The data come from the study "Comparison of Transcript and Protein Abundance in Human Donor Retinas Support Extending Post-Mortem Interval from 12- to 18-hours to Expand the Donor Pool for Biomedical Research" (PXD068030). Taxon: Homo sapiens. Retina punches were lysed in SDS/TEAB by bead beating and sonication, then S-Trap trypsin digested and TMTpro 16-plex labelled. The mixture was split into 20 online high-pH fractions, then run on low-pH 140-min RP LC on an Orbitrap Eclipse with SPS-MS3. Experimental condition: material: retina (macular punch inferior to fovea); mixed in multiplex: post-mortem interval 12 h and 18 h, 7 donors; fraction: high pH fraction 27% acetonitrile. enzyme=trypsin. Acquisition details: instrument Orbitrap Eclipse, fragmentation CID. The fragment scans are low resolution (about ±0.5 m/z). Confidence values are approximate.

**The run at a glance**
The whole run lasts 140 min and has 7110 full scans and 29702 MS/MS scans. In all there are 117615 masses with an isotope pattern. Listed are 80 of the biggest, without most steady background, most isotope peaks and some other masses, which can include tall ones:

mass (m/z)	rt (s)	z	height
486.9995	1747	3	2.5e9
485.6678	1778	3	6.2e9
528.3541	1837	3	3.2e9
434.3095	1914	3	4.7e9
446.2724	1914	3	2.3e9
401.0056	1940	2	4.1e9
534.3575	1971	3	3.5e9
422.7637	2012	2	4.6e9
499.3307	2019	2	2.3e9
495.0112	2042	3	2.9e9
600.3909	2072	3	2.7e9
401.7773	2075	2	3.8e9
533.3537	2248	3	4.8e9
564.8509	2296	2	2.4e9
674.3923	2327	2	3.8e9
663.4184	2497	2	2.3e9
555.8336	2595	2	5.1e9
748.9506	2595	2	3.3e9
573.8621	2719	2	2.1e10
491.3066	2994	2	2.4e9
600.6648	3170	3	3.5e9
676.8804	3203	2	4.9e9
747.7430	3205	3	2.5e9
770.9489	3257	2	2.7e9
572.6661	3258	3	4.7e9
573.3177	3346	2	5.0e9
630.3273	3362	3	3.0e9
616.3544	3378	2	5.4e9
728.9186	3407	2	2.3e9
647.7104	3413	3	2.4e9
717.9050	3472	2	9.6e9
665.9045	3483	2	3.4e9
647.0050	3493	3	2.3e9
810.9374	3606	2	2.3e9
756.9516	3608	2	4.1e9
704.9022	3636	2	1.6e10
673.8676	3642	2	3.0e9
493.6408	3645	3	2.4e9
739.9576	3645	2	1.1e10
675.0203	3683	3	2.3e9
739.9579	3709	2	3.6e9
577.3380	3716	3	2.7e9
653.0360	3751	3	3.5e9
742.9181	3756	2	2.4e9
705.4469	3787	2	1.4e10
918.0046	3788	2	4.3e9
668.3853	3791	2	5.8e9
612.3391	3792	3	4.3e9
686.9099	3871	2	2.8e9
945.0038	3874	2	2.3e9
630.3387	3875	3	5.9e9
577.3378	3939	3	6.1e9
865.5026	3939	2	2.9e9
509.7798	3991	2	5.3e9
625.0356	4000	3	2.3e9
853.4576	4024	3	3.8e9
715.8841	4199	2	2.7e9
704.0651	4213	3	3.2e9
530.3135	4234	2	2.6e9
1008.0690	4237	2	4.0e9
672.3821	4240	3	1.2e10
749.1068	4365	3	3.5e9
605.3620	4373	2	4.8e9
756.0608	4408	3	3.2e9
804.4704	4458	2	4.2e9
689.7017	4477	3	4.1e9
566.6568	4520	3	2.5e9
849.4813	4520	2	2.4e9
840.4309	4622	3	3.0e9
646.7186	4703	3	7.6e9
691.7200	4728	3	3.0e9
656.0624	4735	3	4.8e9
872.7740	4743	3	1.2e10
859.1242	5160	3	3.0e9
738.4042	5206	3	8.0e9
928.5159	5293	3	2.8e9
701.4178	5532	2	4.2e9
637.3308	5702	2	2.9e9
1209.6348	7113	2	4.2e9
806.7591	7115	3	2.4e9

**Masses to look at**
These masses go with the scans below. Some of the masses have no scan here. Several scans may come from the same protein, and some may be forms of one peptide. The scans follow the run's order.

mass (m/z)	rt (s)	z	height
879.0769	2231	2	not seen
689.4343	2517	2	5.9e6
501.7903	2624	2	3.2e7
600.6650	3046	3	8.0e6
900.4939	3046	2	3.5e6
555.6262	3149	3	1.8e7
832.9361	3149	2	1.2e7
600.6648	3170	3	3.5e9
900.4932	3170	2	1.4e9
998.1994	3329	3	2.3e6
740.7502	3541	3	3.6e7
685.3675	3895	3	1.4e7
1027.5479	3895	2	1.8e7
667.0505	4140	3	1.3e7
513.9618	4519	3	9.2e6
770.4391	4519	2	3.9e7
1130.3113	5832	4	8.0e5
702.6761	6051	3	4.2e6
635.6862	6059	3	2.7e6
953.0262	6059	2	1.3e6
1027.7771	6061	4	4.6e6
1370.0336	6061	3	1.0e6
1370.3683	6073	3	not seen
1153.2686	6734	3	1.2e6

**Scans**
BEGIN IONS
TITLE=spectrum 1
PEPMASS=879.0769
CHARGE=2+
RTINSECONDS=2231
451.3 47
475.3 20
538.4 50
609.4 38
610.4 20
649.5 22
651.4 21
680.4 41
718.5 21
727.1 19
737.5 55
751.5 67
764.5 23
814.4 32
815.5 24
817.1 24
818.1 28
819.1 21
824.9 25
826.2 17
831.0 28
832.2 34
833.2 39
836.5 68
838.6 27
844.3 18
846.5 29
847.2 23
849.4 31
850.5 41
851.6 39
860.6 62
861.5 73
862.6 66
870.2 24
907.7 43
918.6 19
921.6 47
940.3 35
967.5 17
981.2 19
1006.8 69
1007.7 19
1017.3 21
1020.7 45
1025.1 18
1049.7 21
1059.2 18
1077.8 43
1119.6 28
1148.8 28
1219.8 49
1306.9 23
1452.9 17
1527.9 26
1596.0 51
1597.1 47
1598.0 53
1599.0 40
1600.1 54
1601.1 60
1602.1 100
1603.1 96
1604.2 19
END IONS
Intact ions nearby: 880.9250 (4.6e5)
Fragment matches: 451.3: y(1), 538.4: y(2), 609.4: y(3), 680.4: y(4), 751.5: y(5), 850.5: y(6), 921.6: y(7), 1020.7: y(8), 737.5: b(1), 836.5: b(2), 907.7: b(3), 1006.8: b(4), 1077.8: b(5), 1148.8: b(6), 1219.8: b(7), 1306.9: b(8), 870.2: p-H2O²⁺, 610.4: y(3) 13C, 1007.7: b(4) 13C
Match: (tmtpro)-K(tmtpro)VAVAAASK(tmtpro) (99%)
From: Cellular retinoic acid-binding protein 1 (CRABP1, P29762)

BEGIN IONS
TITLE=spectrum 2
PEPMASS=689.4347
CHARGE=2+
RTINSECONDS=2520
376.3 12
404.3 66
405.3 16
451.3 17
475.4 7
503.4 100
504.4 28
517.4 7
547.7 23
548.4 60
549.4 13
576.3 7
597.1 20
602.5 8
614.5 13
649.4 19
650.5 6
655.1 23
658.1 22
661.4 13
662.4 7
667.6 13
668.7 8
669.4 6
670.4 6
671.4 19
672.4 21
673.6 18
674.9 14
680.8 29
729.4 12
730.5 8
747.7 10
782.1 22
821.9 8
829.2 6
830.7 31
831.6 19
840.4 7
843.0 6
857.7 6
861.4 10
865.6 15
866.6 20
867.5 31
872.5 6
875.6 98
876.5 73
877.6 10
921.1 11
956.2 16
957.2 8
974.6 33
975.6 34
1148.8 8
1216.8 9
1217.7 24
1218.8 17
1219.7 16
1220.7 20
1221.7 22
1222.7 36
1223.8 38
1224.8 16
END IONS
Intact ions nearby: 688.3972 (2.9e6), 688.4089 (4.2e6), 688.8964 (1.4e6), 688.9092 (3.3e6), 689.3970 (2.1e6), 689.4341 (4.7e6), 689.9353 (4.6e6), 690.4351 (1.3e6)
Fragment matches: 451.3: y(1), 548.4: y(2), 649.4: y(3), 875.6: y(5), 974.6: y(6), 404.3: b(1), 503.4: b(2), 729.4: b(4), 830.7: b(5), 857.7: y(5)-H2O, 376.3: a(1), 475.4: a(2), 405.3: b(1) 13C, 504.4: b(2) 13C, 549.4: y(2) 13C, 650.5: y(3) 13C, 831.6: b(5) 13C
Match: (tmtpro)-VVPETPK(tmtpro) (95%)
From: APC membrane recruitment protein 2 (AMER2, Q8N7J2)

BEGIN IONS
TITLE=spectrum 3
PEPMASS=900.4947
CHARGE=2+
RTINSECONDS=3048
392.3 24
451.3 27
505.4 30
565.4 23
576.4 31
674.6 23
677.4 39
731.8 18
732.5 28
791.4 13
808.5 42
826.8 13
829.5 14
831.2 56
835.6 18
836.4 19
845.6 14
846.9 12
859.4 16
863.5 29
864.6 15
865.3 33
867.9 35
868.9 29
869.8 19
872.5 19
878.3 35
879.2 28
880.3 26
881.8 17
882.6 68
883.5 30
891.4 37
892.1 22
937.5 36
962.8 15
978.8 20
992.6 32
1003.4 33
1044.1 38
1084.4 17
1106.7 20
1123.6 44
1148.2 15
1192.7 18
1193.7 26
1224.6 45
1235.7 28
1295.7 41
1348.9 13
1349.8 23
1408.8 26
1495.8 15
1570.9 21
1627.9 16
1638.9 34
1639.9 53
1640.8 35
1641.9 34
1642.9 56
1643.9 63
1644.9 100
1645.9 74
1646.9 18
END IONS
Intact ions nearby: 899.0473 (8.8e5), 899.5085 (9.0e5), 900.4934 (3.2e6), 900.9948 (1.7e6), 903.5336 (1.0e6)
Fragment matches: 451.3: y(1), 565.4: y(2), 808.5: y(4), 937.5: y(5), 1123.6: y(6), 1224.6: y(7), 1295.7: y(8), 1408.8: y(9), 392.3: b(1), 505.4: b(2), 576.4: b(3), 677.4: b(4), 863.5: b(5), 992.6: b(6), 1106.7: b(7), 1235.7: b(8), 1349.8: b(9), 791.4: y(4)-NH3, 845.6: b(5)-H2O, 891.4: p-H2O²⁺, 864.6: b(5) 13C
Match: (tmtpro)-SLATWENENK(tmtpro) (99%)
From: Cellular retinoic acid-binding protein 1 (CRABP1, P29762)

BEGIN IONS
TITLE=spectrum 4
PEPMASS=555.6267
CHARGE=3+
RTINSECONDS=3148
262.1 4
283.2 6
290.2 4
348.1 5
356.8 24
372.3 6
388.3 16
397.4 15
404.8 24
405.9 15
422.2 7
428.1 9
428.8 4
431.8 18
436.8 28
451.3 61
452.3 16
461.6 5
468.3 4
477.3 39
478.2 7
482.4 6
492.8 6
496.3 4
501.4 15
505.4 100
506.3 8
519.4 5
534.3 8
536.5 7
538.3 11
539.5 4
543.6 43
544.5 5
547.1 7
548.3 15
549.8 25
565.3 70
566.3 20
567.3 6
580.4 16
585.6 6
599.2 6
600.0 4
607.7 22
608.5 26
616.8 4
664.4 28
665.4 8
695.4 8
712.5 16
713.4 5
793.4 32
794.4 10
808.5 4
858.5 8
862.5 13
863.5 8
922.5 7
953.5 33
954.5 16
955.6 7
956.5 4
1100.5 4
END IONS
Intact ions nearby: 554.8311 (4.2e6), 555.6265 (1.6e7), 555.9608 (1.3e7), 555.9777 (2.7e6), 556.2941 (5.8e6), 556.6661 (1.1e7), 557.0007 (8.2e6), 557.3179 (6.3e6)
Fragment matches: 451.3: y(1), 712.5: y(3), 356.8: y(3)²⁺, 436.8: y(4)²⁺, 501.4: y(5)²⁺, 664.4: b(3), 793.4: b(4), 397.4: b(4)²⁺, 953.5: b(5), 477.3: b(5)²⁺, 695.4: y(3)-NH3, 388.3: b(4)-H2O²⁺, 468.3: b(5)-H2O²⁺, 548.3: y(2)-NH3 or b(2)-NH3, 565.3: b(2) or y(2), 549.8: p-H2O³⁺, 452.3: y(1) 13C, 665.4: b(3) 13C, 713.4: y(3) 13C, 794.4: b(4) 13C, 954.5: b(5) 13C
Match: (tmtpro)-EMVEC(cam)FNK(tmtpro) (99%)
From: Delta(3,5)-Delta(2,4)-dienoyl-CoA isomerase, mitochondrial (ECH1, Q13011)

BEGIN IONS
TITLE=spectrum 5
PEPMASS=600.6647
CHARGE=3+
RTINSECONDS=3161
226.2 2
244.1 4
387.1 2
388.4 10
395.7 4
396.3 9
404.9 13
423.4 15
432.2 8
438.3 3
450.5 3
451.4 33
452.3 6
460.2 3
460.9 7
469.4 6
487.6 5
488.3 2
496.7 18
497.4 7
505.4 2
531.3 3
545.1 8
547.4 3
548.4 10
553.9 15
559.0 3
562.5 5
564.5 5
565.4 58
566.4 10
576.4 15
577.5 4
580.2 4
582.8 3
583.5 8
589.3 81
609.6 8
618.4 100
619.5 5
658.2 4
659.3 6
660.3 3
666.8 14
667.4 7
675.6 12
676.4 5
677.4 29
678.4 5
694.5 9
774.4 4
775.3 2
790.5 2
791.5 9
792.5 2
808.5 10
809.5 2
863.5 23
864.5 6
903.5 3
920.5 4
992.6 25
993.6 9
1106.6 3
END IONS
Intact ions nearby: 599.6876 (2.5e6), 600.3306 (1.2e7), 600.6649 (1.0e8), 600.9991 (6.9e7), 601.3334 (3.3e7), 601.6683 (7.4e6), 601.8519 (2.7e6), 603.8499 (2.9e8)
Same neutral mass as scan 3, at another charge, but 2 min later. The peaks in common include scan 3's b(3), b(4), b(5), b(6), b(7), y(1), y(2) and y(4).
Fragment matches: 451.4: y(1), 226.2: y(1)²⁺, 565.4: y(2), 694.5: y(3), 808.5: y(4), 404.9: y(4)²⁺, 469.4: y(5)²⁺, 562.5: y(6)²⁺, 505.4: b(2), 576.4: b(3), 677.4: b(4), 863.5: b(5), 432.2: b(5)²⁺, 992.6: b(6), 496.7: b(6)²⁺, 1106.6: b(7), 618.4: b(8)²⁺, 675.6: b(9)²⁺, 547.4: y(2)-H2O, 790.5: y(4)-H2O, 791.5: y(4)-NH3, 920.5: y(5)-NH3, 423.4: b(5)-H2O²⁺, 609.6: b(8)-H2O²⁺, 548.4: a(3) or y(2)-NH3, 452.3: y(1) 13C, 566.4: y(2) 13C, 577.5: b(3) 13C, 678.4: b(4) 13C, 792.5: y(4)-NH3 13C, 809.5: y(4) 13C, 864.5: b(5) 13C, 993.6: b(6) 13C
Match: (tmtpro)-SLATWENENK(tmtpro) (99%)
From: Cellular retinoic acid-binding protein 1 (CRABP1, P29762)

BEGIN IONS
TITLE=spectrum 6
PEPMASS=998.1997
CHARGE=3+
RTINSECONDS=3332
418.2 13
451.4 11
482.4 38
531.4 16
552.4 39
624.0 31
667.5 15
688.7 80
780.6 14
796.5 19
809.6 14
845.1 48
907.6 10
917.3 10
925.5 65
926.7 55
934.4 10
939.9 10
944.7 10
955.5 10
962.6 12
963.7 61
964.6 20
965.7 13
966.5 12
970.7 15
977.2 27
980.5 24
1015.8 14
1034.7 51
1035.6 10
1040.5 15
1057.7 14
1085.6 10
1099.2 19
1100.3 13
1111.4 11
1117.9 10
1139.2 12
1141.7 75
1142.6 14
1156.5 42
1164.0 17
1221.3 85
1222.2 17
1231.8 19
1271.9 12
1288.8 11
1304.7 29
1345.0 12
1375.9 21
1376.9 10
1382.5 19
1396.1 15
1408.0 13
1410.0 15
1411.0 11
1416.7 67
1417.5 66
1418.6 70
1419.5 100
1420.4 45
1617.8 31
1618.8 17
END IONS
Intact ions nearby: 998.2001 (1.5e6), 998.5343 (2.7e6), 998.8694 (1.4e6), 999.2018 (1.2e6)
Fragment matches: 451.4: y(1), 552.4: y(2), 667.5: y(3), 796.5: y(4), 925.5: y(5), 1040.5: y(6), 1141.7: y(7), 1304.7: y(8), 1617.8: y(11), 809.6: y(11)²⁺, 1015.8: y(15)²⁺, 1231.8: y(16)²⁺, 418.2: b(1), 531.4: b(2), 963.7: b(3), 482.4: b(3)²⁺, 1117.9: b(5), 624.0: b(6)²⁺, 1375.9: b(7), 688.7: b(7)²⁺, 780.6: b(9)²⁺, 845.1: b(10)²⁺, 977.2: b(12)²⁺, 1034.7: b(13)²⁺, 1099.2: b(14)²⁺, 1164.0: b(15)²⁺, 1221.3: b(16)²⁺, 1271.9: b(17)²⁺, 907.6: y(5)-H2O, 964.6: b(3) 13C, 1142.6: y(7) 13C, 1376.9: b(7) 13C, 1618.8: y(11) 13C
Match: (tmtpro)-LLK(tmtpro)PGEEPSEYTDEEDTK(tmtpro) (99%)
From: Membrane-associated progesterone receptor component 2 (PGRMC2, O15173)

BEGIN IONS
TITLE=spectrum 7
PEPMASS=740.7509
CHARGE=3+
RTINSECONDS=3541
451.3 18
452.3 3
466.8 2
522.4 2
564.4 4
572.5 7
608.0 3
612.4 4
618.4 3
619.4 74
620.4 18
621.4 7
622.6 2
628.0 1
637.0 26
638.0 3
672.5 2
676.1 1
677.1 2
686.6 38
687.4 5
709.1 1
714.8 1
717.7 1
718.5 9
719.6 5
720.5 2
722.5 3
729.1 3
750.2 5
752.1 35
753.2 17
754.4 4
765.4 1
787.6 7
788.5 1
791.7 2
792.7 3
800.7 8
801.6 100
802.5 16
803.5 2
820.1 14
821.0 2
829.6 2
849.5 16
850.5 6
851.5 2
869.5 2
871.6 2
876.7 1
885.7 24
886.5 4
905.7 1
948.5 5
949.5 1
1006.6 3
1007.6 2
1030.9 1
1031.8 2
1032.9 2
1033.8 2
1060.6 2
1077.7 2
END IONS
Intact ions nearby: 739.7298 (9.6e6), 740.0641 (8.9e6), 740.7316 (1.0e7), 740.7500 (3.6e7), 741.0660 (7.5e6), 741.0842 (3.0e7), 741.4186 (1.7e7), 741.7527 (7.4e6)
Fragment matches: 451.3: y(1), 522.4: y(2), 619.4: y(3), 718.5: y(4), 849.5: y(5), 948.5: y(6), 1077.7: y(7), 608.0: y(8)²⁺, 1006.6: b(7), 572.5: b(8)²⁺, 637.0: b(9)²⁺, 686.6: b(10)²⁺, 752.1: b(11)²⁺, 801.6: b(12)²⁺, 885.7: b(14)²⁺, 452.3: y(1) 13C, 719.6: y(4) 13C, 850.5: y(5) 13C, 949.5: y(6) 13C, 1007.6: b(7) 13C
Match: (tmtpro)-GLYDGPVHEVMVPAK(tmtpro) (99%)
From: Dihydropyrimidinase-related protein 4 (DPYSL4, O14531)

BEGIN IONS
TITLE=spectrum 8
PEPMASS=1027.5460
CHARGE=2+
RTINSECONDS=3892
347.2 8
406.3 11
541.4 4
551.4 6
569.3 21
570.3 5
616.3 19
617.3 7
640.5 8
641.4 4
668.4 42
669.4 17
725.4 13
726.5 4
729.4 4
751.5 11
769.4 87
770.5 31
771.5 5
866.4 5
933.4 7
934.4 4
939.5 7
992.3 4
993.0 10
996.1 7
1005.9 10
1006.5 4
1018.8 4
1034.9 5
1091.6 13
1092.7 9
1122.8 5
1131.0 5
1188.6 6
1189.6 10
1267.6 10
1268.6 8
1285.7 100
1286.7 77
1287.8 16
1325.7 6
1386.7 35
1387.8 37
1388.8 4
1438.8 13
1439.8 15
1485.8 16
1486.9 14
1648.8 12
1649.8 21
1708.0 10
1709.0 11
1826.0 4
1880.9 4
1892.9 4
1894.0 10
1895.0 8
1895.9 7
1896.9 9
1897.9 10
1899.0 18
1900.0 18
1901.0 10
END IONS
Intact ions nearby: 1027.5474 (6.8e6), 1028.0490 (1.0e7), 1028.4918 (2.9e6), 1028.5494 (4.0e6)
Fragment matches: 347.2: y(3), 616.3: y(6), 729.4: y(7), 933.4: y(9), 1091.6: y(11), 1188.6: y(12), 1285.7: y(13), 1386.7: y(14), 1485.8: y(15), 1648.8: y(16), 406.3: b(1), 569.3: b(2), 668.4: b(3), 769.4: b(4), 866.4: b(5), 1325.7: b(10), 1438.8: b(11), 1708.0: b(14), 1267.6: y(13)-H2O, 551.4: b(2)-H2O, 751.5: b(4)-H2O, 541.4: a(2), 640.5: a(3), 1018.8: p-H2O²⁺, 570.3: b(2) 13C, 617.3: y(6) 13C, 669.4: b(3) 13C, 770.5: b(4) 13C, 934.4: y(9) 13C, 1092.7: y(11) 13C, 1286.7: y(13) 13C, 1387.8: y(14) 13C, 1486.9: y(15) 13C, 1709.0: b(14) 13C
Match: (tmtpro)-TYVTPPGTGFLPGDTAR (99%)
From: tRNA N6-adenosine threonylcarbamoyltransferase (OSGEP, Q9NPF4)

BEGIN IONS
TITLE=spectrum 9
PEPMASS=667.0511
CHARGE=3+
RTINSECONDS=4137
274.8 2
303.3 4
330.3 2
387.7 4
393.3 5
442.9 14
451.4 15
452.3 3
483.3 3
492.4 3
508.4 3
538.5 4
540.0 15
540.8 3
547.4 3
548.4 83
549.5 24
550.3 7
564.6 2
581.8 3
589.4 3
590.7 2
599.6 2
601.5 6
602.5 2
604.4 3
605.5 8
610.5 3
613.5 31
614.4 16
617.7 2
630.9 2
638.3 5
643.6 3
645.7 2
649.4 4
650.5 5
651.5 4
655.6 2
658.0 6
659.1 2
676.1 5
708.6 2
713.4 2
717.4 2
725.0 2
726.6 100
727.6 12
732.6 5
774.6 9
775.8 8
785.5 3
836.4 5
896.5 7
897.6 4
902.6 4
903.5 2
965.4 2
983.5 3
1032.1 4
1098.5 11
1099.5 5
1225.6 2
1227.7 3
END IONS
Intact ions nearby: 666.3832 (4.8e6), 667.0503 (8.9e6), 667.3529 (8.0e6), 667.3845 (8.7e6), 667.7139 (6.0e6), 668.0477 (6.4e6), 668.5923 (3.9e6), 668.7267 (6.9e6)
Fragment matches: 451.4: y(1), 548.4: y(2), 774.6: y(4), 896.5: b(6), 983.5: b(7), 492.4: b(7)²⁺, 1225.6: b(9), 613.5: b(9)²⁺, 726.6: b(11)²⁺, 965.4: b(7)-H2O, 540.0: b(8)-H2O²⁺, 549.5: y(2) 13C, 897.6: b(6) 13C
Match: (tmtpro)-GQADGYSLEILPK(tmtpro) (99%)
From: Formin-1 (FMN1, Q68DA7)

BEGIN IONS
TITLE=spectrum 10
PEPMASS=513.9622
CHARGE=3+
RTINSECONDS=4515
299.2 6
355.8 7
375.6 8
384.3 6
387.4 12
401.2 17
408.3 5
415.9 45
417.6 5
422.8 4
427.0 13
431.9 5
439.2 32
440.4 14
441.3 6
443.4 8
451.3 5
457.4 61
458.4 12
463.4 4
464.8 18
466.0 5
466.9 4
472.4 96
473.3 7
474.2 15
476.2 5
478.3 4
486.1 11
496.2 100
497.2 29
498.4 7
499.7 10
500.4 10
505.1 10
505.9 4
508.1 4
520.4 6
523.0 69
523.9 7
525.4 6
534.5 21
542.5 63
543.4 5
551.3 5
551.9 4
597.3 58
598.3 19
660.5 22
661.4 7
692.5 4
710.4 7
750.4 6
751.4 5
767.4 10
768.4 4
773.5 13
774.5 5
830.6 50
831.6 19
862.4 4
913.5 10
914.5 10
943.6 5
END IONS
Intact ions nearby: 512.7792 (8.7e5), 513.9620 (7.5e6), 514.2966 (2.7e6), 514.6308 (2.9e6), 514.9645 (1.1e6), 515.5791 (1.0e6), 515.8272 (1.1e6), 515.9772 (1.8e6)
Fragment matches: 439.2: y(4), 496.2: y(5), 597.3: y(6), 299.2: y(6)²⁺, 710.4: y(7), 355.8: y(7)²⁺, 767.4: y(8), 384.3: y(8)²⁺, 505.1: y(10)²⁺, 660.5: b(3), 773.5: b(4), 387.4: b(4)²⁺, 830.6: b(5), 415.9: b(5)²⁺, 943.6: b(6), 472.4: b(6)²⁺, 523.0: b(7)²⁺, 478.3: y(5)-H2O, 862.4: y(9)-H2O, 542.5: b(8)-H2O²⁺, 497.2: y(5) 13C, 598.3: y(6) 13C, 661.4: b(3) 13C, 768.4: y(8) 13C, 774.5: b(4) 13C, 831.6: b(5) 13C
Match: (tmtpro)-LLELGITGPEGH (99%)
From: Dihydropyrimidinase-related protein 4 (DPYSL4, O14531)

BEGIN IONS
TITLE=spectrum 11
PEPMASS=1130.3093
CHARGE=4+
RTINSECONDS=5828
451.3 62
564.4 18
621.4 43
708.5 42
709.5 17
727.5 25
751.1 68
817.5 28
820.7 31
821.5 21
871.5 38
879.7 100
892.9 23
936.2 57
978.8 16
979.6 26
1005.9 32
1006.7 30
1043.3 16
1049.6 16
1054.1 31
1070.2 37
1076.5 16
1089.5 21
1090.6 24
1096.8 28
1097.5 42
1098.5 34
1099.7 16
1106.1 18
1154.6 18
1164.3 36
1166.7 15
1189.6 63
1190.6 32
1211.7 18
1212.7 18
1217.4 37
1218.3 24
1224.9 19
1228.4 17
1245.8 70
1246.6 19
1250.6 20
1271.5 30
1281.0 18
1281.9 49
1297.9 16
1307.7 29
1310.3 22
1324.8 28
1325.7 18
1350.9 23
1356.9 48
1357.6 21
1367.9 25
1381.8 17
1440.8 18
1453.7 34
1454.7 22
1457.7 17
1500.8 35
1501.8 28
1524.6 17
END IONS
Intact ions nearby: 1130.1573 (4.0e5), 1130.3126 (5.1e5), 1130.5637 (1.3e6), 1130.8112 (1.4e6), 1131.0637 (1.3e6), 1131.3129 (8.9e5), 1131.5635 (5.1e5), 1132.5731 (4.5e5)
Fragment matches: 451.3: y(1), 564.4: y(2), 621.4: y(3), 708.5: y(4), 871.5: y(5), 1164.3: y(17)²⁺, 1245.8: y(18)²⁺, 1281.0: y(19)²⁺, 1324.8: y(20)²⁺, 817.5: b(6), 1189.6: b(9), 1500.8: b(12), 1096.8: b(19)²⁺, 1217.4: b(21)²⁺, 1281.9: b(22)²⁺, 1310.3: b(23)²⁺, 1367.9: b(24)²⁺, 709.5: y(4) 13C, 1190.6: b(9) 13C, 1501.8: b(12) 13C
Match: (tmtpro)-VGSVAVEDQPDVSAVLSAYNQQGDPTMYEEYYSGLK(tmtpro) (90%)
From: Transcription initiation factor TFIID subunit 5 (TAF5, Q15542)

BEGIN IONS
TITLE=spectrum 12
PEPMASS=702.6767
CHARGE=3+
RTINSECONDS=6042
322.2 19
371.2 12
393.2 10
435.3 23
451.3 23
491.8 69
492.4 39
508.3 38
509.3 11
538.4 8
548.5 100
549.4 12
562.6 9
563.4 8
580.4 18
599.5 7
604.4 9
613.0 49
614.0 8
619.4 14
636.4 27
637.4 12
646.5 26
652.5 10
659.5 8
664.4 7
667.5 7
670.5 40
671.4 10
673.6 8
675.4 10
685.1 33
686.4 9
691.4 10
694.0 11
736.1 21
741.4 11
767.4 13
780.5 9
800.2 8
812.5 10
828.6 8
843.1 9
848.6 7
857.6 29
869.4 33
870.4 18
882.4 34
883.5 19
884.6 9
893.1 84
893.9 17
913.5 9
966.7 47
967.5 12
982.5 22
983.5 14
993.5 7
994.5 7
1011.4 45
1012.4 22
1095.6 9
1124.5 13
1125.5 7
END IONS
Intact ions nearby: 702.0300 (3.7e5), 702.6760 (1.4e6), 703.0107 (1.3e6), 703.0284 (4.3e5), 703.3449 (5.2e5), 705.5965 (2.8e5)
Fragment matches: 322.2: y(2), 393.2: y(3), 508.3: y(4), 636.4: y(5), 767.4: y(6), 882.4: y(7), 1011.4: y(8), 1124.5: y(9), 619.4: y(10)²⁺, 741.4: b(4), 869.4: b(5), 982.5: b(6), 491.8: b(6)²⁺, 1095.6: b(7), 548.5: b(7)²⁺, 613.0: b(8)²⁺, 670.5: b(9)²⁺, 736.1: b(10)²⁺, 857.6: b(12)²⁺, 893.1: b(13)²⁺, 966.7: b(14)²⁺, 993.5: y(8)-H2O, 848.6: b(12)-H2O²⁺, 509.3: y(4) 13C, 637.4: y(5) 13C, 870.4: b(5) 13C, 883.5: y(7) 13C, 983.5: b(6) 13C, 1012.4: y(8) 13C, 1125.5: y(9) 13C
Match: (tmtpro)-SDYAQLLEDMQN(deam)AFR (95%)
From: V-type proton ATPase catalytic subunit A (ATP6V1A, P38606)

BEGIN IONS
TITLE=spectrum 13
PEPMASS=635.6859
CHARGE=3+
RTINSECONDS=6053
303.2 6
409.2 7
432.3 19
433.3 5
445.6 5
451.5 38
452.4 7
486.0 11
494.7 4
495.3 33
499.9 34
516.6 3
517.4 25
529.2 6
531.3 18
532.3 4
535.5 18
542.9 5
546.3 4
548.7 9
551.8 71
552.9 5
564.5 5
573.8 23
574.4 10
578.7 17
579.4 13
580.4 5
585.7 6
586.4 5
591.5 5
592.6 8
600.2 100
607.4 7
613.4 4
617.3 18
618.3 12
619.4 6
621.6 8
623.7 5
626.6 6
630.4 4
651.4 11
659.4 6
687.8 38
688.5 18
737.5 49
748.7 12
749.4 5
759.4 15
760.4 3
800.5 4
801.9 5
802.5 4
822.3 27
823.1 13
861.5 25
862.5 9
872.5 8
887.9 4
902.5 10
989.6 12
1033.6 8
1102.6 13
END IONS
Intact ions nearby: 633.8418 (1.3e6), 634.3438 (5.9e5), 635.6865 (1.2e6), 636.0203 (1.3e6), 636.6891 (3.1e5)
Fragment matches: 303.2: y(2), 432.3: y(3), 531.3: y(4), 630.4: y(5), 759.4: y(6), 872.5: y(7), 546.3: b(2), 659.4: b(3), 902.5: b(5), 1033.6: b(6), 517.4: b(6)²⁺, 573.8: b(7)²⁺, 687.8: b(9)²⁺, 613.4: y(5)-NH3, 532.3: y(4) 13C, 760.4: y(6) 13C
Match: (tmtpro)-QILNEMLEVVEQR (90%)
From: [F-actin]-monooxygenase MICAL3 (MICAL3, Q7RTP6)

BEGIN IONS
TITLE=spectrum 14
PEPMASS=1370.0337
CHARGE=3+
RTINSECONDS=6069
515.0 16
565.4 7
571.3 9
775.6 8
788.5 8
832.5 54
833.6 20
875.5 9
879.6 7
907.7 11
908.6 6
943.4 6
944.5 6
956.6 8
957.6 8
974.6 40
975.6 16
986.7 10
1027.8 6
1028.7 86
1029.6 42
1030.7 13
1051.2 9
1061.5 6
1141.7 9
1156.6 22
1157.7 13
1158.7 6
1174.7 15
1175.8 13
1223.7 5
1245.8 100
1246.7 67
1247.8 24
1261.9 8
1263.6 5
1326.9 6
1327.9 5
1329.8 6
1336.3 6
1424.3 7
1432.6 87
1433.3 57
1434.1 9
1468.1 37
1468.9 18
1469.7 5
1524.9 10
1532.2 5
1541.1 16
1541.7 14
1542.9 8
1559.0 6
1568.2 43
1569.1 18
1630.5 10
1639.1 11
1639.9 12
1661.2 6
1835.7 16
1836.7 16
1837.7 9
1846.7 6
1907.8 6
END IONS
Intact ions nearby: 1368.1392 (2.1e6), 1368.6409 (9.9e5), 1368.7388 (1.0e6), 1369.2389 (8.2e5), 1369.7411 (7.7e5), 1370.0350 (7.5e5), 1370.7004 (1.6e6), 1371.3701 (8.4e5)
Fragment matches: 565.4: y(2), 775.6: y(4), 832.5: y(5), 1028.7: y(7), 515.0: y(7)²⁺, 1141.7: y(8), 571.3: y(8)²⁺, 907.7: y(14)²⁺, 986.7: y(16)²⁺, 1261.9: y(20)²⁺, 1432.6: y(23)²⁺, 1468.1: y(24)²⁺, 1568.2: y(26)²⁺, 788.5: b(4), 875.5: b(5), 974.6: b(6), 1061.5: b(7), 1174.7: b(8), 1245.8: b(9), 1541.1: b(25)²⁺, 1639.1: b(27)²⁺, 956.6: b(6)-H2O, 1156.6: b(8)-H2O, 833.6: y(5) 13C, 975.6: b(6) 13C, 1029.6: y(7) 13C, 1175.8: b(8) 13C, 1246.7: b(9) 13C
Match: (tmtpro)-LQELSVSLAPEDDC(cam)FQSAGDWQGELPVGPLNK(tmtpro) (99%)
From: Formin-1 (FMN1, Q68DA7)

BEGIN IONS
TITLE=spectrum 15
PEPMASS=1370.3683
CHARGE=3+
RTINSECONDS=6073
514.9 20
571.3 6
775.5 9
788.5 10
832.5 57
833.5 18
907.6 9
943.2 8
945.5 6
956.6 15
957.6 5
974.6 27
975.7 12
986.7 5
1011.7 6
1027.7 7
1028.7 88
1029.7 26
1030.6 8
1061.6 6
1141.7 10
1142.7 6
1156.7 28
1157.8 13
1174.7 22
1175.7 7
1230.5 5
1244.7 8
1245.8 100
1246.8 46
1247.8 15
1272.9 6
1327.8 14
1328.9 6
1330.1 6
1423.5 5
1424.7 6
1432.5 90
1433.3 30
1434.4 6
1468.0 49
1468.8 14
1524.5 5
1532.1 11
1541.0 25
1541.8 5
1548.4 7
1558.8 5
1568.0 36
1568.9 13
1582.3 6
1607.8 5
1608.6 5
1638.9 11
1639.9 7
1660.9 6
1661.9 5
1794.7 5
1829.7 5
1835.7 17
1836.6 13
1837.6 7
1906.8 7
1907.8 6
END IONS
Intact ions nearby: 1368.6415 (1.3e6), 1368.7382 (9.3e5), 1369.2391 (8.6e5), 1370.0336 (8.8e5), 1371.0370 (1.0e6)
Fragment matches: 775.5: y(4), 832.5: y(5), 1028.7: y(7), 514.9: y(7)²⁺, 1141.7: y(8), 571.3: y(8)²⁺, 1327.8: y(10), 907.6: y(14)²⁺, 943.2: y(15)²⁺, 986.7: y(16)²⁺, 1432.5: y(23)²⁺, 1468.0: y(24)²⁺, 1524.5: y(25)²⁺, 1568.0: y(26)²⁺, 1660.9: y(28)²⁺, 788.5: b(4), 974.6: b(6), 1061.6: b(7), 1174.7: b(8), 1245.8: b(9), 1541.0: b(25)²⁺, 1638.9: b(27)²⁺, 1011.7: y(7)-NH3, 956.6: b(6)-H2O, 1156.7: b(8)-H2O, 833.5: y(5) 13C, 975.7: b(6) 13C, 1029.7: y(7) 13C, 1142.7: y(8) 13C, 1157.8: b(8)-H2O 13C, 1175.7: b(8) 13C, 1246.8: b(9) 13C, 1328.9: y(10) 13C
Match: (tmtpro)-LQELSVSLAPEDDC(cam)FQSAGDWQGELPVGPLNK(tmtpro) selected as M+1 (90%)
From: Formin-1 (FMN1, Q68DA7)

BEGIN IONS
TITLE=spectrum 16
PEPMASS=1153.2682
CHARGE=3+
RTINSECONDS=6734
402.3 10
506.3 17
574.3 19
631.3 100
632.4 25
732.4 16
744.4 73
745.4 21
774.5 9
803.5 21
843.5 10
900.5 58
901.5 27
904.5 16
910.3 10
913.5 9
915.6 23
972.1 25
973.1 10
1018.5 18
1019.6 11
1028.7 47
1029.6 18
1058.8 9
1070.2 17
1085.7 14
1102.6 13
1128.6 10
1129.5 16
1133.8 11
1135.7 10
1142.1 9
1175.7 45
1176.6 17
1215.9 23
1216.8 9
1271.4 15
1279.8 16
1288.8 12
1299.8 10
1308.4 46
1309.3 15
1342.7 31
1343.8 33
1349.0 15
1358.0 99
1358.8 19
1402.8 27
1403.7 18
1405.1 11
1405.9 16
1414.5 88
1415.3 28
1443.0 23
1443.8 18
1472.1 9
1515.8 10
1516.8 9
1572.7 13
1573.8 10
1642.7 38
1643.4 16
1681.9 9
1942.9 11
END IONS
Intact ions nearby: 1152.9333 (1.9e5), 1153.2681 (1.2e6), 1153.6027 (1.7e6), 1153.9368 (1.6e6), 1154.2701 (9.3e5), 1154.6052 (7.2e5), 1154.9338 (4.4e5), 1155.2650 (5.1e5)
Fragment matches: 402.3: y(3), 574.3: y(5), 631.3: y(6), 744.4: y(7), 843.5: y(8), 900.5: y(9), 1175.7: y(11), 1288.8: y(12), 1402.8: y(13), 1515.8: y(14), 1058.8: y(19)²⁺, 506.3: b(2), 732.4: b(4), 803.5: b(5), 904.5: b(6), 1018.5: b(7), 1342.7: b(10), 1572.7: b(12), 915.6: b(14)²⁺, 1942.9: b(15), 972.1: b(15)²⁺, 1085.7: b(17)²⁺, 1142.1: b(18)²⁺, 1215.9: b(19)²⁺, 1279.8: b(20)²⁺, 1308.4: b(21)²⁺, 1358.0: b(22)²⁺, 1414.5: b(23)²⁺, 1443.0: b(24)²⁺, 1642.7: b(28)²⁺, 1128.6: b(8)-H2O, 1129.5: b(8)-NH3, 1028.7: y(10) or b(16)²⁺, 632.4: y(6) 13C, 745.4: y(7) 13C, 901.5: y(9) 13C, 1019.6: b(7) 13C, 1176.6: y(11) 13C, 1403.7: y(13) 13C, 1516.8: y(14) 13C, 1573.8: b(12) 13C
Match: (tmtpro)-SNPEATNQPVTEQEILNIFQGVIGGDNIR (99%)
From: Integrator complex subunit 2 (INTS2, Q9H0H0)

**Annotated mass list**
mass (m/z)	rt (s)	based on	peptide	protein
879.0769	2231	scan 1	(tmtpro)-K(tmtpro)VAVAAASK(tmtpro)	CRABP1
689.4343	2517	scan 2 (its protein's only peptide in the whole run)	(tmtpro)-VVPETPK(tmtpro)	AMER2 (rests on one peptide)
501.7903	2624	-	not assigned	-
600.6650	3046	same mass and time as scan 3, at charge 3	(tmtpro)-SLATWENENK(tmtpro)	CRABP1
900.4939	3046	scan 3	(tmtpro)-SLATWENENK(tmtpro)	CRABP1
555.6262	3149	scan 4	(tmtpro)-EMVEC(cam)FNK(tmtpro)	ECH1
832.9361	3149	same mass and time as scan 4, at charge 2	(tmtpro)-EMVEC(cam)FNK(tmtpro)	ECH1
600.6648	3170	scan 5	(tmtpro)-SLATWENENK(tmtpro)	CRABP1
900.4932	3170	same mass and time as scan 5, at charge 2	(tmtpro)-SLATWENENK(tmtpro)	CRABP1
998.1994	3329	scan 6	(tmtpro)-LLK(tmtpro)PGEEPSEYTDEEDTK(tmtpro)	PGRMC2
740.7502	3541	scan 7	(tmtpro)-GLYDGPVHEVMVPAK(tmtpro)	DPYSL4
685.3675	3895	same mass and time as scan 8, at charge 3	(tmtpro)-TYVTPPGTGFLPGDTAR	OSGEP
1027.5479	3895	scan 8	(tmtpro)-TYVTPPGTGFLPGDTAR	OSGEP
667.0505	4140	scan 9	(tmtpro)-GQADGYSLEILPK(tmtpro)	FMN1
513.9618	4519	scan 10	(tmtpro)-LLELGITGPEGH	DPYSL4
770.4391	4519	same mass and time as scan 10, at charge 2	(tmtpro)-LLELGITGPEGH	DPYSL4
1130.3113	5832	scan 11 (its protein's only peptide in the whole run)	(tmtpro)-VGSVAVEDQPDVSAVLSAYNQQGDPTMYEEYYSGLK(tmtpro)	TAF5 (rests on one peptide)
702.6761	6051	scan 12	(tmtpro)-SDYAQLLEDMQN(deam)AFR	ATP6V1A
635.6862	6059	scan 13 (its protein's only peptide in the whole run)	(tmtpro)-QILNEMLEVVEQR	MICAL3 (rests on one peptide)
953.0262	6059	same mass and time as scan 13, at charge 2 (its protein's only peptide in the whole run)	(tmtpro)-QILNEMLEVVEQR	MICAL3 (rests on one peptide)
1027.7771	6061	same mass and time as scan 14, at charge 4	(tmtpro)-LQELSVSLAPEDDC(cam)FQSAGDWQGELPVGPLNK(tmtpro)	FMN1
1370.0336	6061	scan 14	(tmtpro)-LQELSVSLAPEDDC(cam)FQSAGDWQGELPVGPLNK(tmtpro)	FMN1
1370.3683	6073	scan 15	(tmtpro)-LQELSVSLAPEDDC(cam)FQSAGDWQGELPVGPLNK(tmtpro) selected as M+1	FMN1
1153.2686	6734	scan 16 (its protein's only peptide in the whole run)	(tmtpro)-SNPEATNQPVTEQEILNIFQGVIGGDNIR	INTS2 (rests on one peptide)

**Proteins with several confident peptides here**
- Scans 1, 3 and 5: 2 peptides of Cellular retinoic acid-binding protein 1 (CRABP1, P29762). These scans cover residues 31-39 and 84-93 of its 137 residues.
- Scans 7 and 10: 2 peptides of Dihydropyrimidinase-related protein 4 (DPYSL4, O14531). These scans cover residues 212-223 and 497-511 of its 572 residues.
- Scans 9, 14 and 15: 2 peptides of Formin-1 (FMN1, Q68DA7). These scans cover residues 119-150 and 1199-1211 of its 1419 residues.